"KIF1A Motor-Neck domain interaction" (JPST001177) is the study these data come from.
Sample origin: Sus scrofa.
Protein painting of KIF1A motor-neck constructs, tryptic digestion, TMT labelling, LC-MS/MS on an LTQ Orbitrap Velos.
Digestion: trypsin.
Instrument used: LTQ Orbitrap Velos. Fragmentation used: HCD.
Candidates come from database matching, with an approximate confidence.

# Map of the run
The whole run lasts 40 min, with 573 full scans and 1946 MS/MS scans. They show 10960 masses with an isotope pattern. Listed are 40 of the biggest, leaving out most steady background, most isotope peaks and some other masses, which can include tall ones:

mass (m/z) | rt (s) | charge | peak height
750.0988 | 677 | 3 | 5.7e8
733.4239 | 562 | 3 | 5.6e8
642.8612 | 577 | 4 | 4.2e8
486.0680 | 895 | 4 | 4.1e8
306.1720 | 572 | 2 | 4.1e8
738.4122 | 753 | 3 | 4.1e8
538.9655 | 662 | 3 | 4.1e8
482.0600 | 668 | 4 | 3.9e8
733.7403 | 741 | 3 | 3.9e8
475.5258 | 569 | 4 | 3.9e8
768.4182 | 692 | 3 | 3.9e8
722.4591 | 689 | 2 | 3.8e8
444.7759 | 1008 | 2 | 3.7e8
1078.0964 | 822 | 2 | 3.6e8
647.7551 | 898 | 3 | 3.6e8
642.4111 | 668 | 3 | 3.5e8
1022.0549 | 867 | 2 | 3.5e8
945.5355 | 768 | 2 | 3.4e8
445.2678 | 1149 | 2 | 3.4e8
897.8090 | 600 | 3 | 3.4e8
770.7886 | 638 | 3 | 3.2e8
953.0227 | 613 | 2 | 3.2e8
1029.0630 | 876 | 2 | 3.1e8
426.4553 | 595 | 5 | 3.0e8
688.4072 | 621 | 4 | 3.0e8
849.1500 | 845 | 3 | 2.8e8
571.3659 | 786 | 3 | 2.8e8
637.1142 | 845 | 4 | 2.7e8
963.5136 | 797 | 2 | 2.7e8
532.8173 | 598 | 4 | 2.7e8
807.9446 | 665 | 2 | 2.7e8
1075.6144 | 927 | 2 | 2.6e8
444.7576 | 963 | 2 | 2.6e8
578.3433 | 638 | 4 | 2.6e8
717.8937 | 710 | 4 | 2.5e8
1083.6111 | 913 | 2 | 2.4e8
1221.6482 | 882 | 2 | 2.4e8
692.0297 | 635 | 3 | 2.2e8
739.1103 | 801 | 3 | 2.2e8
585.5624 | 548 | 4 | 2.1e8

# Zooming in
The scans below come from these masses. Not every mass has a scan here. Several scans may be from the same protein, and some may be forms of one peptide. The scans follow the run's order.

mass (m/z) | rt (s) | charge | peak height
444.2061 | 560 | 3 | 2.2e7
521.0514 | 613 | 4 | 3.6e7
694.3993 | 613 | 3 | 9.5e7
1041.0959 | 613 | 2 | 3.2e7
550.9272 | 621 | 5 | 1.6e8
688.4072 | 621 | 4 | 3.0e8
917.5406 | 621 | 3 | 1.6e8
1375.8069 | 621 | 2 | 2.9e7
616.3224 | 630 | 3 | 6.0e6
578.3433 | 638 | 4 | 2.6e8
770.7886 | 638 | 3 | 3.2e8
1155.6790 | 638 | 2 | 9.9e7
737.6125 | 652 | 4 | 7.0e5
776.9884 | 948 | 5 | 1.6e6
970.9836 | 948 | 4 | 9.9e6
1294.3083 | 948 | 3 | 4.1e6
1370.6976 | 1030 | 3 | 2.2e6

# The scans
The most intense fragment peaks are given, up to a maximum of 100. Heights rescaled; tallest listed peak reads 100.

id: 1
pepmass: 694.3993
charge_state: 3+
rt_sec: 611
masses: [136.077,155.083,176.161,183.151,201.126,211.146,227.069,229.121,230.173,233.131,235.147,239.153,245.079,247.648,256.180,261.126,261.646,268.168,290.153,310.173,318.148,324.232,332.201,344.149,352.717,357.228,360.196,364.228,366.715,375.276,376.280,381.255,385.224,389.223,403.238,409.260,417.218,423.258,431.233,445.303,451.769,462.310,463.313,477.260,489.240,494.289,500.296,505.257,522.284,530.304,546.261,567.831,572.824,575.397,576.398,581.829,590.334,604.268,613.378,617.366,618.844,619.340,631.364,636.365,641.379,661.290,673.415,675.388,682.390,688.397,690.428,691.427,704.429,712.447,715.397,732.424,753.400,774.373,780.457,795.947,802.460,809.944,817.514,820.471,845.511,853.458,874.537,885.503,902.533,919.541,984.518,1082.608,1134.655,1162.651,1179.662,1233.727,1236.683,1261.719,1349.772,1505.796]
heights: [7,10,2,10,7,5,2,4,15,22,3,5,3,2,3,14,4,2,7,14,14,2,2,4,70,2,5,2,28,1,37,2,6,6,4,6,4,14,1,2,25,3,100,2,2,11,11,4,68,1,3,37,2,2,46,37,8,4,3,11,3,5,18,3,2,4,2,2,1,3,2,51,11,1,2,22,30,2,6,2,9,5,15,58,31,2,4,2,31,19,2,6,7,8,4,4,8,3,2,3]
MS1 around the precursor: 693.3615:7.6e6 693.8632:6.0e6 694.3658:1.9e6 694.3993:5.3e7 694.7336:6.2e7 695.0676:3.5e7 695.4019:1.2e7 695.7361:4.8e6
Peak labels: Y immonium 136.077 | int(GP) 155.083 | int(PL-CO) 183.151 | int(LS) 201.126 | int(PL) 211.146 | int(ED-H2O) 227.069 | int(VE) 229.121 | whole tag 230.173 | int(PY-CO) 233.131 | b2-NH3 239.153 | int(ED) 245.079 | b2 256.180 | int(PY) 261.126 | b4(2+) 261.646 | int(LGP) 268.168 | b5(2+) 310.173 | int(GPY) 318.148 | int(PLL) 324.232 | int(VED) 344.149 | a3 357.228 | int(PYV) 360.196 | b6(2+) 366.715 | y1 376.280 | int(PLLG) 381.255 | b3 385.224 | int(GPYV) 417.218 | b7(2+) 423.258 | int(LGPY) 431.233 | y2-H2O 445.303 | b8(2+) 451.769 | y2 463.313 | int(PYVE) 489.240 | a4 494.289 | b9(2+) 500.296 | b4-NH3 505.257 | b4 522.284 | b10-H2O(2+) 572.824 | y3 576.398 | b10(2+) 581.829 | y8(2+) 590.334 | int(PYVED) 604.268 | y9(2+) 618.844 | b5 619.340 | b11(2+) 631.364 | y4-H2O 673.415 | y10(2+) 675.388 | prec-H2O(3+) 688.397 | y4 691.427 | a6 704.429 | b6-NH3 715.397 | b6 732.424 | b13(2+) 753.400 | y12(2+) 780.457 | y5-H2O 802.460 | b14(2+) 809.944 | a7 817.514 | y5 820.471 | b7 845.511 | b15(2+) 853.458 | a8 874.537 | b8-NH3 885.503 | b8 902.533 | y6 919.541 | y7 1082.608 | a10 1134.655 | b10 1162.651 | y8 1179.662 | a11 1233.727 | y9 1236.683 | b11 1261.719 | y10 1349.772 | b13 1505.796
Proposed peptides:
1) VREHPLLGPYVEDLSK[+229.1629] (confidence 99%)

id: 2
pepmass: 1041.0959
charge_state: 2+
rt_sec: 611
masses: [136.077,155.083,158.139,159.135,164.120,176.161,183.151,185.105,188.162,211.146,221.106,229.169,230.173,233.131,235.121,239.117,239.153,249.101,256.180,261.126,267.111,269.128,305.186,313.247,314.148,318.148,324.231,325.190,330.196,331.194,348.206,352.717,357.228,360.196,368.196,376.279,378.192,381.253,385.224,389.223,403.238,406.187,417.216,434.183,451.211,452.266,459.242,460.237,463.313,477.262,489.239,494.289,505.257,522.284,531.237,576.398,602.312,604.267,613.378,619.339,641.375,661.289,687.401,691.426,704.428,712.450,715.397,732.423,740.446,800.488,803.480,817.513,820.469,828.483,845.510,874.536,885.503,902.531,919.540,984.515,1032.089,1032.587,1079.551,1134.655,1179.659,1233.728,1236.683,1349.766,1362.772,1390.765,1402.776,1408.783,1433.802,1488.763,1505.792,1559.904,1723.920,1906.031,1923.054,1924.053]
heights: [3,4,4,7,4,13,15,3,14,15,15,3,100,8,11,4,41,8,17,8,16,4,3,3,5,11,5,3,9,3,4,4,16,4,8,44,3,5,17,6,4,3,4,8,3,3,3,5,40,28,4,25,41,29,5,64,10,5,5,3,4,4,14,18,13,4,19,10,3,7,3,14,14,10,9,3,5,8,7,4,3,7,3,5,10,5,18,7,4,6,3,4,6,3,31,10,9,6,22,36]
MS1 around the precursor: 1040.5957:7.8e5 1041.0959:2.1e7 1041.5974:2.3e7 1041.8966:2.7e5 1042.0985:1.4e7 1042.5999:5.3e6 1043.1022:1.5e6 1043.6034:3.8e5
Same neutral mass as scan 1, at another charge and at about the same time. Shared peaks include scan 1's y2, y3, y4, y5, y6, y8, y9 and y10.
Peak labels: Y immonium 136.077 | int(GP) 155.083 | int(PL-CO) 183.151 | int(PL) 211.146 | whole tag 230.173 | int(PY-CO) 233.131 | int(HP) 235.121 | int(EH-CO) 239.117 | b2-NH3 239.153 | int(EH-H2O) 249.101 | b2 256.180 | int(PY) 261.126 | int(EH) 267.111 | int(GPY) 318.148 | int(PLL) 324.231 | int(HPL) 348.206 | a3 357.228 | int(PYV) 360.196 | b3-NH3 368.196 | y1 376.279 | int(PLLG) 381.253 | b3 385.224 | int(GPYV) 417.216 | y2 463.313 | int(PYVE) 489.239 | a4 494.289 | b4-NH3 505.257 | b4 522.284 | y3 576.398 | b5-NH3 602.312 | int(PYVED) 604.267 | b5 619.339 | int(PLLGPY) 641.375 | y4 691.426 | a6 704.428 | b6-NH3 715.397 | b6 732.423 | a7 817.513 | y5 820.469 | b7-NH3 828.483 | b7 845.510 | a8 874.536 | b8-NH3 885.503 | b8 902.531 | y6 919.540 | prec-H2O(2+) 1032.089 | prec-NH3(2+) 1032.587 | y8 1179.659 | y9 1236.683 | y10 1349.766 | a12 1362.772 | b12 1390.765 | b13-NH3 1488.763 | b13 1505.792 | y12 1559.904
Proposed peptides:
1) VREHPLLGPYVEDLSK[+229.1629] (confidence 99%)

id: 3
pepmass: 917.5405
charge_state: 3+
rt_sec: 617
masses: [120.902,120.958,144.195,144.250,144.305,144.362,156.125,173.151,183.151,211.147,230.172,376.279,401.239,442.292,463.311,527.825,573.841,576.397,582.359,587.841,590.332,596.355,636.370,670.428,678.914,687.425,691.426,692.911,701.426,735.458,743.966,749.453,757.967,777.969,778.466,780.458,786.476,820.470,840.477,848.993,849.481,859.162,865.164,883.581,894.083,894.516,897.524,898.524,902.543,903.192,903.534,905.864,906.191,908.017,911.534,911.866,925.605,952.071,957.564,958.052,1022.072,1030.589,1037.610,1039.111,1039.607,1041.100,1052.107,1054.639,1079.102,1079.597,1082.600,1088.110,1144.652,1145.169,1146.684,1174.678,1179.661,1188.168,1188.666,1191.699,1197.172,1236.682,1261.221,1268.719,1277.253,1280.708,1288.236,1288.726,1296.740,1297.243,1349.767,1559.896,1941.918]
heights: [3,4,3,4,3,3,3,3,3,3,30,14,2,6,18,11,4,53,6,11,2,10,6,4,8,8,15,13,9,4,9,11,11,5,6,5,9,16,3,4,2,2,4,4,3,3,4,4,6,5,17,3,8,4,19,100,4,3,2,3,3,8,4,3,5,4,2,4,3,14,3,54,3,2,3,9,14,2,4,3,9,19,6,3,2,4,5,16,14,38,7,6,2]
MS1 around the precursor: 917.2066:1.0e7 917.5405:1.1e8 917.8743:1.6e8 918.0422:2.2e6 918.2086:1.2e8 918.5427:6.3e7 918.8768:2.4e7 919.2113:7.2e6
Compared with scan 2, this peptide measures about 669.42 Da heavier. Recurring here: scan 2's y2, y3, y4, y5, y8, y9, y10 and y12. Shifted by that mass: that scan's b2 to 925.605 (b6 here), b3 to 1054.639 (b7 here), b4 to 1191.699 (b8 here).
Peak labels: int(PL-CO) 183.151 | int(PL) 211.147 | whole tag 230.172 | y1 376.279 | b2 401.239 | y2 463.311 | b7(2+) 527.825 | y3 576.397 | b8-NH3(2+) 587.841 | y8(2+) 590.332 | b8(2+) 596.355 | b9-NH3(2+) 636.370 | b4 670.428 | y4 691.426 | b10-NH3(2+) 692.911 | b10(2+) 701.426 | b11-NH3(2+) 749.453 | b11(2+) 757.967 | b12-NH3(2+) 777.969 | b12-NH3(2+) iso1 778.466 | y12(2+) 780.458 | b12(2+) 786.476 | y5 820.470 | y13-NH3(2+) 840.477 | y13(2+) 848.993 | b14-NH3(2+) 908.017 | prec-H2O(3+) 911.534 | prec-NH3(3+) 911.866 | b6 925.605 | b15-NH3(2+) 957.564 | b16-NH3(2+) 1022.072 | b16(2+) 1030.589 | b7-NH3 1037.610 | y16(2+) 1041.100 | b7 1054.639 | b17-H2O(2+) 1079.102 | b17-NH3(2+) 1079.597 | y7 1082.600 | b17(2+) 1088.110 | b18(2+) 1144.652 | b8-NH3 1174.678 | y8 1179.661 | b19(2+) 1188.168 | b19(2+) iso1 1188.666 | b8 1191.699 | y9 1236.682 | y10 1349.767 | y12 1559.896
Proposed peptides:
1) [+229.1629]-GNLRVREHPLLGPYVEDLSK[+229.1629] (confidence 99%)

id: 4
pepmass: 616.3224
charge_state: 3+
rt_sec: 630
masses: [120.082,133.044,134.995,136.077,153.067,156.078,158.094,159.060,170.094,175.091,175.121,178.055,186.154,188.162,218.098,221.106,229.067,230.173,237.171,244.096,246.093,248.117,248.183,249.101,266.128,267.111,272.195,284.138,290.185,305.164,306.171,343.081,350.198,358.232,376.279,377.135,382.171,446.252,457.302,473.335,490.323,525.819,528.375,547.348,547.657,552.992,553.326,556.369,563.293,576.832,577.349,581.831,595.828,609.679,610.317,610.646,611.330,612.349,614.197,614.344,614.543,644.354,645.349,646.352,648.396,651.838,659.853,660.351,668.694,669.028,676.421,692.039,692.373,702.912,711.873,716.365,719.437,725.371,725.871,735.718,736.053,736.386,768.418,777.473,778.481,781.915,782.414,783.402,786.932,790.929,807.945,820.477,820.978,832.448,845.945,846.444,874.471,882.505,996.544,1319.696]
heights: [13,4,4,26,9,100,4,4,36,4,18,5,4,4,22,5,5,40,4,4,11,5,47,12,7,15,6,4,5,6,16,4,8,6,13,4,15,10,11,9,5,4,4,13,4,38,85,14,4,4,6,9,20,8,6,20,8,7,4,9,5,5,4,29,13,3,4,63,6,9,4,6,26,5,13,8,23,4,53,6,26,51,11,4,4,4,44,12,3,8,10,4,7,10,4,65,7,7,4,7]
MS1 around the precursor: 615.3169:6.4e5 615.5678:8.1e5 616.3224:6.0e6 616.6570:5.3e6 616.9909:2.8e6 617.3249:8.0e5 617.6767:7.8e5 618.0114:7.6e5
Peak labels: Y immonium 136.077 | y1 156.078 | whole tag 230.173 | y2-H2O 266.128 | y2-NH3 267.111 | y2 284.138 | b1 358.232 | b5(2+) 446.252 | b2 457.302 | b8(2+) 595.828 | prec-H2O(3+) 610.317 | prec-NH3(3+) 610.646 | b9-NH3(2+) 651.838 | b9(2+) 660.351 | b10(2+) 725.871 | b11(2+) 782.414 | b12(2+) 846.444 | b5-NH3 874.471 | b9 1319.696
Proposed peptides:
1) [+229.1629]-QVYRDIGEEMLQH (confidence 99%)

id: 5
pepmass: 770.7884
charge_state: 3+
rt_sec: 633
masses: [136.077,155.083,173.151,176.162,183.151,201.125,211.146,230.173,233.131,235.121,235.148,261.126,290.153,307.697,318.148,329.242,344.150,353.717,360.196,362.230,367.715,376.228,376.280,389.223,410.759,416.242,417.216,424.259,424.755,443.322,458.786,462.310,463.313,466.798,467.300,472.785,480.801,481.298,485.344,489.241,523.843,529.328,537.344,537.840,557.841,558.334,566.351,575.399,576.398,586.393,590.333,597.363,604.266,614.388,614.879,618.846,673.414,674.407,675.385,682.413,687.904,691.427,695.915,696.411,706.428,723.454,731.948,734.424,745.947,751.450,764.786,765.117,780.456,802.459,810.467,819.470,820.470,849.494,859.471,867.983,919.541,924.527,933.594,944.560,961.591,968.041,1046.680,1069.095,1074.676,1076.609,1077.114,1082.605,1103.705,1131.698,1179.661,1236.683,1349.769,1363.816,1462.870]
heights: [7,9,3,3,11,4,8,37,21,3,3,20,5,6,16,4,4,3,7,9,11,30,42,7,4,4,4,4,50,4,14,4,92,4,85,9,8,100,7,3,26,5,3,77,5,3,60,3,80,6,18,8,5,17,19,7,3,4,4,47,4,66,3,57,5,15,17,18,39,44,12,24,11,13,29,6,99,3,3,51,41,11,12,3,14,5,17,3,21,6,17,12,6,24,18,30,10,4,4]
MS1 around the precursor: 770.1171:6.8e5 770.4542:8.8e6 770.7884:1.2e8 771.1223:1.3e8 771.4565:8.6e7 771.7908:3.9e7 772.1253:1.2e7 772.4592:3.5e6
Relative to scan 2, the neutral mass is about 229.17 Da heavier. Recurring here: scan 2's y2, y3, y4, y5, y6, y8, y9 and y10. Moved by the same mass: scan 2's b2 to 485.344, b3 to 614.388, b4 to 751.450, b6 to 961.591, b7 to 1074.676.
Peak labels: Y immonium 136.077 | int(GP) 155.083 | int(PL-CO) 183.151 | int(LS) 201.125 | int(PL) 211.146 | whole tag 230.173 | int(PY-CO) 233.131 | int(HP) 235.121 | int(PY) 261.126 | b3(2+) 307.697 | int(GPY) 318.148 | b1 329.242 | int(VED) 344.150 | int(PYV) 360.196 | b4-NH3(2+) 367.715 | b4(2+) 376.228 | y1 376.280 | b5-NH3(2+) 416.242 | int(GPYV) 417.216 | b5(2+) 424.755 | y2 463.313 | b6-NH3(2+) 472.785 | b6(2+) 481.298 | b2 485.344 | int(PYVE) 489.241 | b7-NH3(2+) 529.328 | b7(2+) 537.840 | b8-NH3(2+) 557.841 | b8(2+) 566.351 | y3 576.398 | a3 586.393 | y8(2+) 590.333 | b3-NH3 597.363 | int(PYVED) 604.266 | b3 614.388 | b9(2+) 614.879 | y9(2+) 618.846 | y4-H2O 673.414 | y10(2+) 675.385 | b10-NH3(2+) 687.904 | y4 691.427 | b10(2+) 696.411 | a4 723.454 | b4-NH3 734.424 | b11(2+) 745.947 | b4 751.450 | prec-H2O(3+) 764.786 | prec-NH3(3+) 765.117 | y12(2+) 780.456 | y5-H2O 802.459 | b12(2+) 810.467 | y5 820.470 | b13-NH3(2+) 859.471 | b13(2+) 867.983 | y6 919.541 | b14(2+) 924.527 | a6 933.594 | b6-NH3 944.560 | b6 961.591 | b15(2+) 968.041 | a7 1046.680 | b7 1074.676 | y7 1082.605 | a8 1103.705 | b8 1131.698 | y8 1179.661 | y9 1236.683 | y10 1349.769
Proposed peptides:
1) [+229.1629]-VREHPLLGPYVEDLSK[+229.1629] (confidence 99%)

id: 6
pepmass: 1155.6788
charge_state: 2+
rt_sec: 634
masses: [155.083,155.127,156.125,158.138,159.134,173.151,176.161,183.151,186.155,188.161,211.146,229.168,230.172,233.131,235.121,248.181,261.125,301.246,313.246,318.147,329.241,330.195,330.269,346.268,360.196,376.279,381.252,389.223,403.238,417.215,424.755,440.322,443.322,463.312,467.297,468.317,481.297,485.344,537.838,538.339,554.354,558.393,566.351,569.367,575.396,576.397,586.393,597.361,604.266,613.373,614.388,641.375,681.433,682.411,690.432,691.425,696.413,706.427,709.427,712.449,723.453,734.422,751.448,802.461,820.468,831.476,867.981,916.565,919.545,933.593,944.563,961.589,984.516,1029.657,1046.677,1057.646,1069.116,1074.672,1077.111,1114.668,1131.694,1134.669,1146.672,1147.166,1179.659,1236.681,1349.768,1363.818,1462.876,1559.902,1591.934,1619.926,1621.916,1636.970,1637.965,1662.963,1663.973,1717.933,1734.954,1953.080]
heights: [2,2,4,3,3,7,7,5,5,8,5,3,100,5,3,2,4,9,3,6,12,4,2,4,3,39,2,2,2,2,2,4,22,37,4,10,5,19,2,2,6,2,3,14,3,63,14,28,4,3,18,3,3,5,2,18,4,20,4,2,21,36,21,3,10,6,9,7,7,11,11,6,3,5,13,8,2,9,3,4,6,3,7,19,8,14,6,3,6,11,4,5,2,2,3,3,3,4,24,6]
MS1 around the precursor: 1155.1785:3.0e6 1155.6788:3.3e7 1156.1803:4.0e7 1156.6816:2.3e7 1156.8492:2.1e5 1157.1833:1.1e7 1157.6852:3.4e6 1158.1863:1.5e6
Same neutral mass as scan 5, in a different charge state and at about the same time. The peaks in common include that scan's y2, y3, y4, y5, y6, y8, y9 and y10.
Peak labels: int(GP) 155.083 | int(PL-CO) 183.151 | int(PL) 211.146 | whole tag 230.172 | int(PY-CO) 233.131 | int(HP) 235.121 | int(PY) 261.125 | a1 301.246 | int(GPY) 318.147 | b1 329.241 | int(PYV) 360.196 | y1 376.279 | int(PLLG) 381.252 | int(GPYV) 417.215 | y2 463.312 | b2-NH3 468.317 | b2 485.344 | b8(2+) 566.351 | y3 576.397 | a3 586.393 | b3-NH3 597.361 | int(PYVED) 604.266 | b3 614.388 | int(PLLGPY) 641.375 | y4 691.425 | b10(2+) 696.413 | a4 723.453 | b4-NH3 734.422 | b4 751.448 | y5-H2O 802.461 | y5 820.468 | b5-NH3 831.476 | b13(2+) 867.981 | y6 919.545 | a6 933.593 | b6-NH3 944.563 | b6 961.589 | a7 1046.677 | b7-NH3 1057.646 | b7 1074.672 | b8-NH3 1114.668 | b8 1131.694 | prec-H2O(2+) 1146.672 | prec-NH3(2+) 1147.166 | y8 1179.659 | y9 1236.681 | y10 1349.768 | y12 1559.902 | a12 1591.934 | b12 1619.926 | b13-NH3 1717.933 | b13 1734.954
Proposed peptides:
1) [+229.1629]-VREHPLLGPYVEDLSK[+229.1629] (confidence 99%)

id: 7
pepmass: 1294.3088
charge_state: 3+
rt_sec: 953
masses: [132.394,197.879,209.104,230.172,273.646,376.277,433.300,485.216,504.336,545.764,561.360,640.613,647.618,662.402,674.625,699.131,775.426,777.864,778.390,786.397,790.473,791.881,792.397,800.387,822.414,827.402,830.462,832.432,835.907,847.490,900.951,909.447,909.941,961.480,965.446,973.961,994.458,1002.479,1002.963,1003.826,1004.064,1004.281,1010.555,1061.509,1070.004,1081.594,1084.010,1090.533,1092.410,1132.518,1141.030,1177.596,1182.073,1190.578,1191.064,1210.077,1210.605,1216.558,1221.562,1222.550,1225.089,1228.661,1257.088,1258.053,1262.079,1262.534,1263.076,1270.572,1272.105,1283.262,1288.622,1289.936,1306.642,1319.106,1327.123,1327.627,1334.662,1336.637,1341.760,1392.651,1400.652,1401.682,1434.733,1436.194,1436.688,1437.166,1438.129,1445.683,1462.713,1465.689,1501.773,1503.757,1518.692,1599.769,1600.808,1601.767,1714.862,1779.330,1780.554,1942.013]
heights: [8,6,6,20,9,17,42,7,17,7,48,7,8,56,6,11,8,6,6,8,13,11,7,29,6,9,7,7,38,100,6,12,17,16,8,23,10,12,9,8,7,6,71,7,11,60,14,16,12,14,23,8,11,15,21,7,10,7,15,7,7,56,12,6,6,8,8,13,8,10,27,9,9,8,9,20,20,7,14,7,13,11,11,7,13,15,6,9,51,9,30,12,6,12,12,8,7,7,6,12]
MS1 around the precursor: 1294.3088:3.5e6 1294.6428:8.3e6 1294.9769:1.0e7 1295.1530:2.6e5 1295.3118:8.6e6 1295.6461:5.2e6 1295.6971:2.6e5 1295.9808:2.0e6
Peak labels: int(HA) 209.104 | whole tag 230.172 | y1 376.277 | y2 433.300 | int(HAFE) 485.216 | y3 504.336 | b9(2+) 545.764 | y4 561.360 | y5 662.402 | b6 775.426 | y6 790.473 | b13-NH3(2+) 791.881 | b13(2+) 800.387 | b14-NH3(2+) 827.402 | y7-NH3 830.462 | b7 832.432 | b14(2+) 835.907 | y7 847.490 | b15(2+) 909.447 | b15(2+) iso1 909.941 | b8 961.480 | b16-NH3(2+) 965.446 | b16(2+) 973.961 | b17(2+) 1002.479 | y8 1010.555 | y9 1081.594 | b18(2+) 1084.010 | b9 1090.533 | b19-NH3(2+) 1132.518 | b19(2+) 1141.030 | b20(2+) 1190.578 | y20(2+) 1210.077 | b10 1221.562 | y10 1228.661 | b21-NH3(2+) 1262.079 | b21(2+) 1270.572 | prec-NH3(3+) 1288.622 | b22(2+) 1327.123 | b22(2+) iso1 1327.627 | b11 1334.662 | y11 1341.760 | b23(2+) 1400.652 | b24(2+) 1436.194 | b24(2+) iso1 1436.688 | b12-NH3 1445.683 | b12 1462.713 | y12 1501.773 | b13 1599.769 | y27-NH3(2+) 1601.767 | y14 1714.862
Proposed peptides:
1) QVYRDIGEEMLQHAFEGYNVC[+57.0215]IFAYGQTGAGK[+229.1629] (confidence 95%)

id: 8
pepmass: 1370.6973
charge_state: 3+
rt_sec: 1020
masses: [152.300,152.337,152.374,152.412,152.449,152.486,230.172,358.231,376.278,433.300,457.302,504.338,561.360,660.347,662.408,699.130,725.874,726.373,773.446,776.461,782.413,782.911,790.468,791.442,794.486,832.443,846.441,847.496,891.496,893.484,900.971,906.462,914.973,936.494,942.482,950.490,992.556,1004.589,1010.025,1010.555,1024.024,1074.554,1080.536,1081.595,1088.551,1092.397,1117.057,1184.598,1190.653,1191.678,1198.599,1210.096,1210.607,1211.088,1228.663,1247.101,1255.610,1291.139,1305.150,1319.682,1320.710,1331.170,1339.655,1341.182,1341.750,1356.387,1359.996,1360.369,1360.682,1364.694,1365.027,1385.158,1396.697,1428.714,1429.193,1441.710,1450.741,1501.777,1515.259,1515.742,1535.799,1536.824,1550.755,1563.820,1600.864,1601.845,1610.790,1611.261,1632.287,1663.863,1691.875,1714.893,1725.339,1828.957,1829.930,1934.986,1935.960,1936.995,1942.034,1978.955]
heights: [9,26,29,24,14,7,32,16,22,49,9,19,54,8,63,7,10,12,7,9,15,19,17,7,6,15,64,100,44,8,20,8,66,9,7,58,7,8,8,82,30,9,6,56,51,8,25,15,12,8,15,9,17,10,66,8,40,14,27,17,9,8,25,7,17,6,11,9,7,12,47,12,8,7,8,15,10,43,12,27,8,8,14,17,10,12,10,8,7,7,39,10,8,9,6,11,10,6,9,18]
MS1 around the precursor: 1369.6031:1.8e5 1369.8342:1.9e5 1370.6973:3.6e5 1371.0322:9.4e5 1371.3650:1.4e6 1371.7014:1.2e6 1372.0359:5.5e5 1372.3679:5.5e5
Against scan 7, the neutral mass is about 229.17 Da heavier. Shared peaks include that scan's y7, y8, y9, y10, y11, y12, y14 and y20(2+). Shifted by that mass, divided by the ion's charge: scan 7's b6 to 1004.589, b8 to 1190.653, b9 to 1319.682, b9(2+) to 660.347, b10 to 1450.741.
Peak labels: whole tag 230.172 | b1 358.231 | y1 376.278 | y2 433.300 | b2 457.302 | y3 504.338 | y4 561.360 | b9(2+) 660.347 | y5 662.408 | b10(2+) 725.874 | b10(2+) iso1 726.373 | y6-NH3 773.446 | b4 776.461 | b11(2+) 782.413 | b11(2+) iso1 782.911 | y6 790.468 | b12(2+) 846.441 | y7 847.496 | b5 891.496 | b13-NH3(2+) 906.462 | b13(2+) 914.973 | b14(2+) 950.490 | y8-H2O 992.556 | b6 1004.589 | y8 1010.555 | b15(2+) 1024.024 | y9 1081.595 | b16(2+) 1088.551 | b17(2+) 1117.057 | b8 1190.653 | b18(2+) 1198.599 | y20(2+) 1210.096 | y20(2+) iso1 1210.607 | y10 1228.663 | b19-NH3(2+) 1247.101 | b19(2+) 1255.610 | b20(2+) 1305.150 | b9 1319.682 | y11 1341.750 | prec-H2O(3+) 1364.694 | prec-NH3(3+) 1365.027 | b21(2+) 1385.158 | b22(2+) 1441.710 | b10 1450.741 | y12 1501.777 | b23(2+) 1515.259 | b24(2+) 1550.755 | b11 1563.820 | y13 1600.864 | b25(2+) 1632.287 | b12 1691.875 | y14 1714.893 | b13 1828.957 | y16 1934.986
Proposed peptides:
1) [+229.1629]-QVYRDIGEEMLQHAFEGYNVC[+57.0215]IFAYGQTGAGK[+229.1629] (confidence 99%)

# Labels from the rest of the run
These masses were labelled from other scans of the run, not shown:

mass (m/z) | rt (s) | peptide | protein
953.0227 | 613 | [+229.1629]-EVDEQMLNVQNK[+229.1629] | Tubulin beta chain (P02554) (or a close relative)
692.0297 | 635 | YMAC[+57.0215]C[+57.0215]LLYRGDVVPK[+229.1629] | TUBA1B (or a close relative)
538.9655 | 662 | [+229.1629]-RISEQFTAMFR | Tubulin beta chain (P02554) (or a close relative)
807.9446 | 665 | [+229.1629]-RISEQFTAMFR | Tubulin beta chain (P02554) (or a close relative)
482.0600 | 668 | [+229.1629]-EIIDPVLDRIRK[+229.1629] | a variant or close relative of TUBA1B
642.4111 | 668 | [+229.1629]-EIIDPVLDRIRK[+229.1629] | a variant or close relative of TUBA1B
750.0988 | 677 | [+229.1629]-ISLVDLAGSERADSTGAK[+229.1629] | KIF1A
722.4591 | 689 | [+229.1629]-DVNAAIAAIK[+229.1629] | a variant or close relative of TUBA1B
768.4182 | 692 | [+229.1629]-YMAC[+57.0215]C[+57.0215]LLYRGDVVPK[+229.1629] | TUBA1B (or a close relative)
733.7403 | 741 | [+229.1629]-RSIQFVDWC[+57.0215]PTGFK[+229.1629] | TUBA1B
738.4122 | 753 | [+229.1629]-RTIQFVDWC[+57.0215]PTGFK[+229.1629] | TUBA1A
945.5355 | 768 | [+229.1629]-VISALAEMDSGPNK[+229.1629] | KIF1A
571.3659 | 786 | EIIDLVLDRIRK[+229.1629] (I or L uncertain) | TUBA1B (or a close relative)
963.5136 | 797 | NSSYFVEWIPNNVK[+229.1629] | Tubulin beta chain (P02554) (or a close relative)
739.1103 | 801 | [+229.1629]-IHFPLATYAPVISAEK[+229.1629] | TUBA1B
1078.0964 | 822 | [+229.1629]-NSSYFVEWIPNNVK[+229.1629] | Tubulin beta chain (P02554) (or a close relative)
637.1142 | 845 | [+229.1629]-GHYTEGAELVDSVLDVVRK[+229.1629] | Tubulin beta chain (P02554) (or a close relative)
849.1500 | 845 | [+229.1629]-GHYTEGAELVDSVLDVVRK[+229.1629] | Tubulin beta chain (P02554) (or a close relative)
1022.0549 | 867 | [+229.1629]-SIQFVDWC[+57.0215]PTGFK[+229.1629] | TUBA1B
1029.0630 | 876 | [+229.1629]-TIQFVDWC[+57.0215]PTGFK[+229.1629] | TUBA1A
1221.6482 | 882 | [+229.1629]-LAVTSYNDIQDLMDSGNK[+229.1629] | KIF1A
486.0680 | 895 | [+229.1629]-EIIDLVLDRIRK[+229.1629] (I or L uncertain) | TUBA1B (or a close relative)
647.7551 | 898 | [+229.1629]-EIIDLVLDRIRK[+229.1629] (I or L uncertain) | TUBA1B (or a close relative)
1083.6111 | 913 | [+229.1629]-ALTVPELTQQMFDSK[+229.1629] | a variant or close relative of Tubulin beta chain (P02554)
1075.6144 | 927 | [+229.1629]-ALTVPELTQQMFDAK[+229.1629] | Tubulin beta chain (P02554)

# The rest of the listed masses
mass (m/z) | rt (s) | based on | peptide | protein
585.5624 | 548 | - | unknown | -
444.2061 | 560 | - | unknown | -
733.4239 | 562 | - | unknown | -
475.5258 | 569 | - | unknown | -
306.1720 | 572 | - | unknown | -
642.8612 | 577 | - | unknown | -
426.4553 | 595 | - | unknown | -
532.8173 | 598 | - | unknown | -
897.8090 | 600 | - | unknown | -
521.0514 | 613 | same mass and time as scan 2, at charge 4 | VREHPLLGPYVEDLSK[+229.1629] | KIF1A
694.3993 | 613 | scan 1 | VREHPLLGPYVEDLSK[+229.1629] | KIF1A
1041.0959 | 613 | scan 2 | VREHPLLGPYVEDLSK[+229.1629] | KIF1A
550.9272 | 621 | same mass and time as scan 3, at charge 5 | [+229.1629]-GNLRVREHPLLGPYVEDLSK[+229.1629] | KIF1A
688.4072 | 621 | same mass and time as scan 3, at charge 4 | [+229.1629]-GNLRVREHPLLGPYVEDLSK[+229.1629] | KIF1A
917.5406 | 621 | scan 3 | [+229.1629]-GNLRVREHPLLGPYVEDLSK[+229.1629] | KIF1A
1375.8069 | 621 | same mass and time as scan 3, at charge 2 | [+229.1629]-GNLRVREHPLLGPYVEDLSK[+229.1629] | KIF1A
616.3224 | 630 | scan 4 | [+229.1629]-QVYRDIGEEMLQH | KIF1A
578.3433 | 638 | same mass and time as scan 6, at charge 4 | [+229.1629]-VREHPLLGPYVEDLSK[+229.1629] | KIF1A
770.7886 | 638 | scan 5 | [+229.1629]-VREHPLLGPYVEDLSK[+229.1629] | KIF1A
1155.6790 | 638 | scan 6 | [+229.1629]-VREHPLLGPYVEDLSK[+229.1629] | KIF1A
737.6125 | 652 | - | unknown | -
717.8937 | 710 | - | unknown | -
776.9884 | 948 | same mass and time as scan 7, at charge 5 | QVYRDIGEEMLQHAFEGYNVC[+57.0215]IFAYGQTGAGK[+229.1629] | KIF1A
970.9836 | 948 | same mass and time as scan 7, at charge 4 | QVYRDIGEEMLQHAFEGYNVC[+57.0215]IFAYGQTGAGK[+229.1629] | KIF1A
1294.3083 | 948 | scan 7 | QVYRDIGEEMLQHAFEGYNVC[+57.0215]IFAYGQTGAGK[+229.1629] | KIF1A
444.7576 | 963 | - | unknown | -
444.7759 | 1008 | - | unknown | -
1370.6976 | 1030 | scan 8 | [+229.1629]-QVYRDIGEEMLQHAFEGYNVC[+57.0215]IFAYGQTGAGK[+229.1629] | KIF1A
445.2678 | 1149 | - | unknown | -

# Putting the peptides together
- Scans 1, 2, 3, 4, 5, 6, 7 and 8: 4 peptides of plus-end-directed kinesin ATPase (KIF1A, A0A8D0VXA3). These scans cover residues 72-103 and 164-183 of its 1823 residues.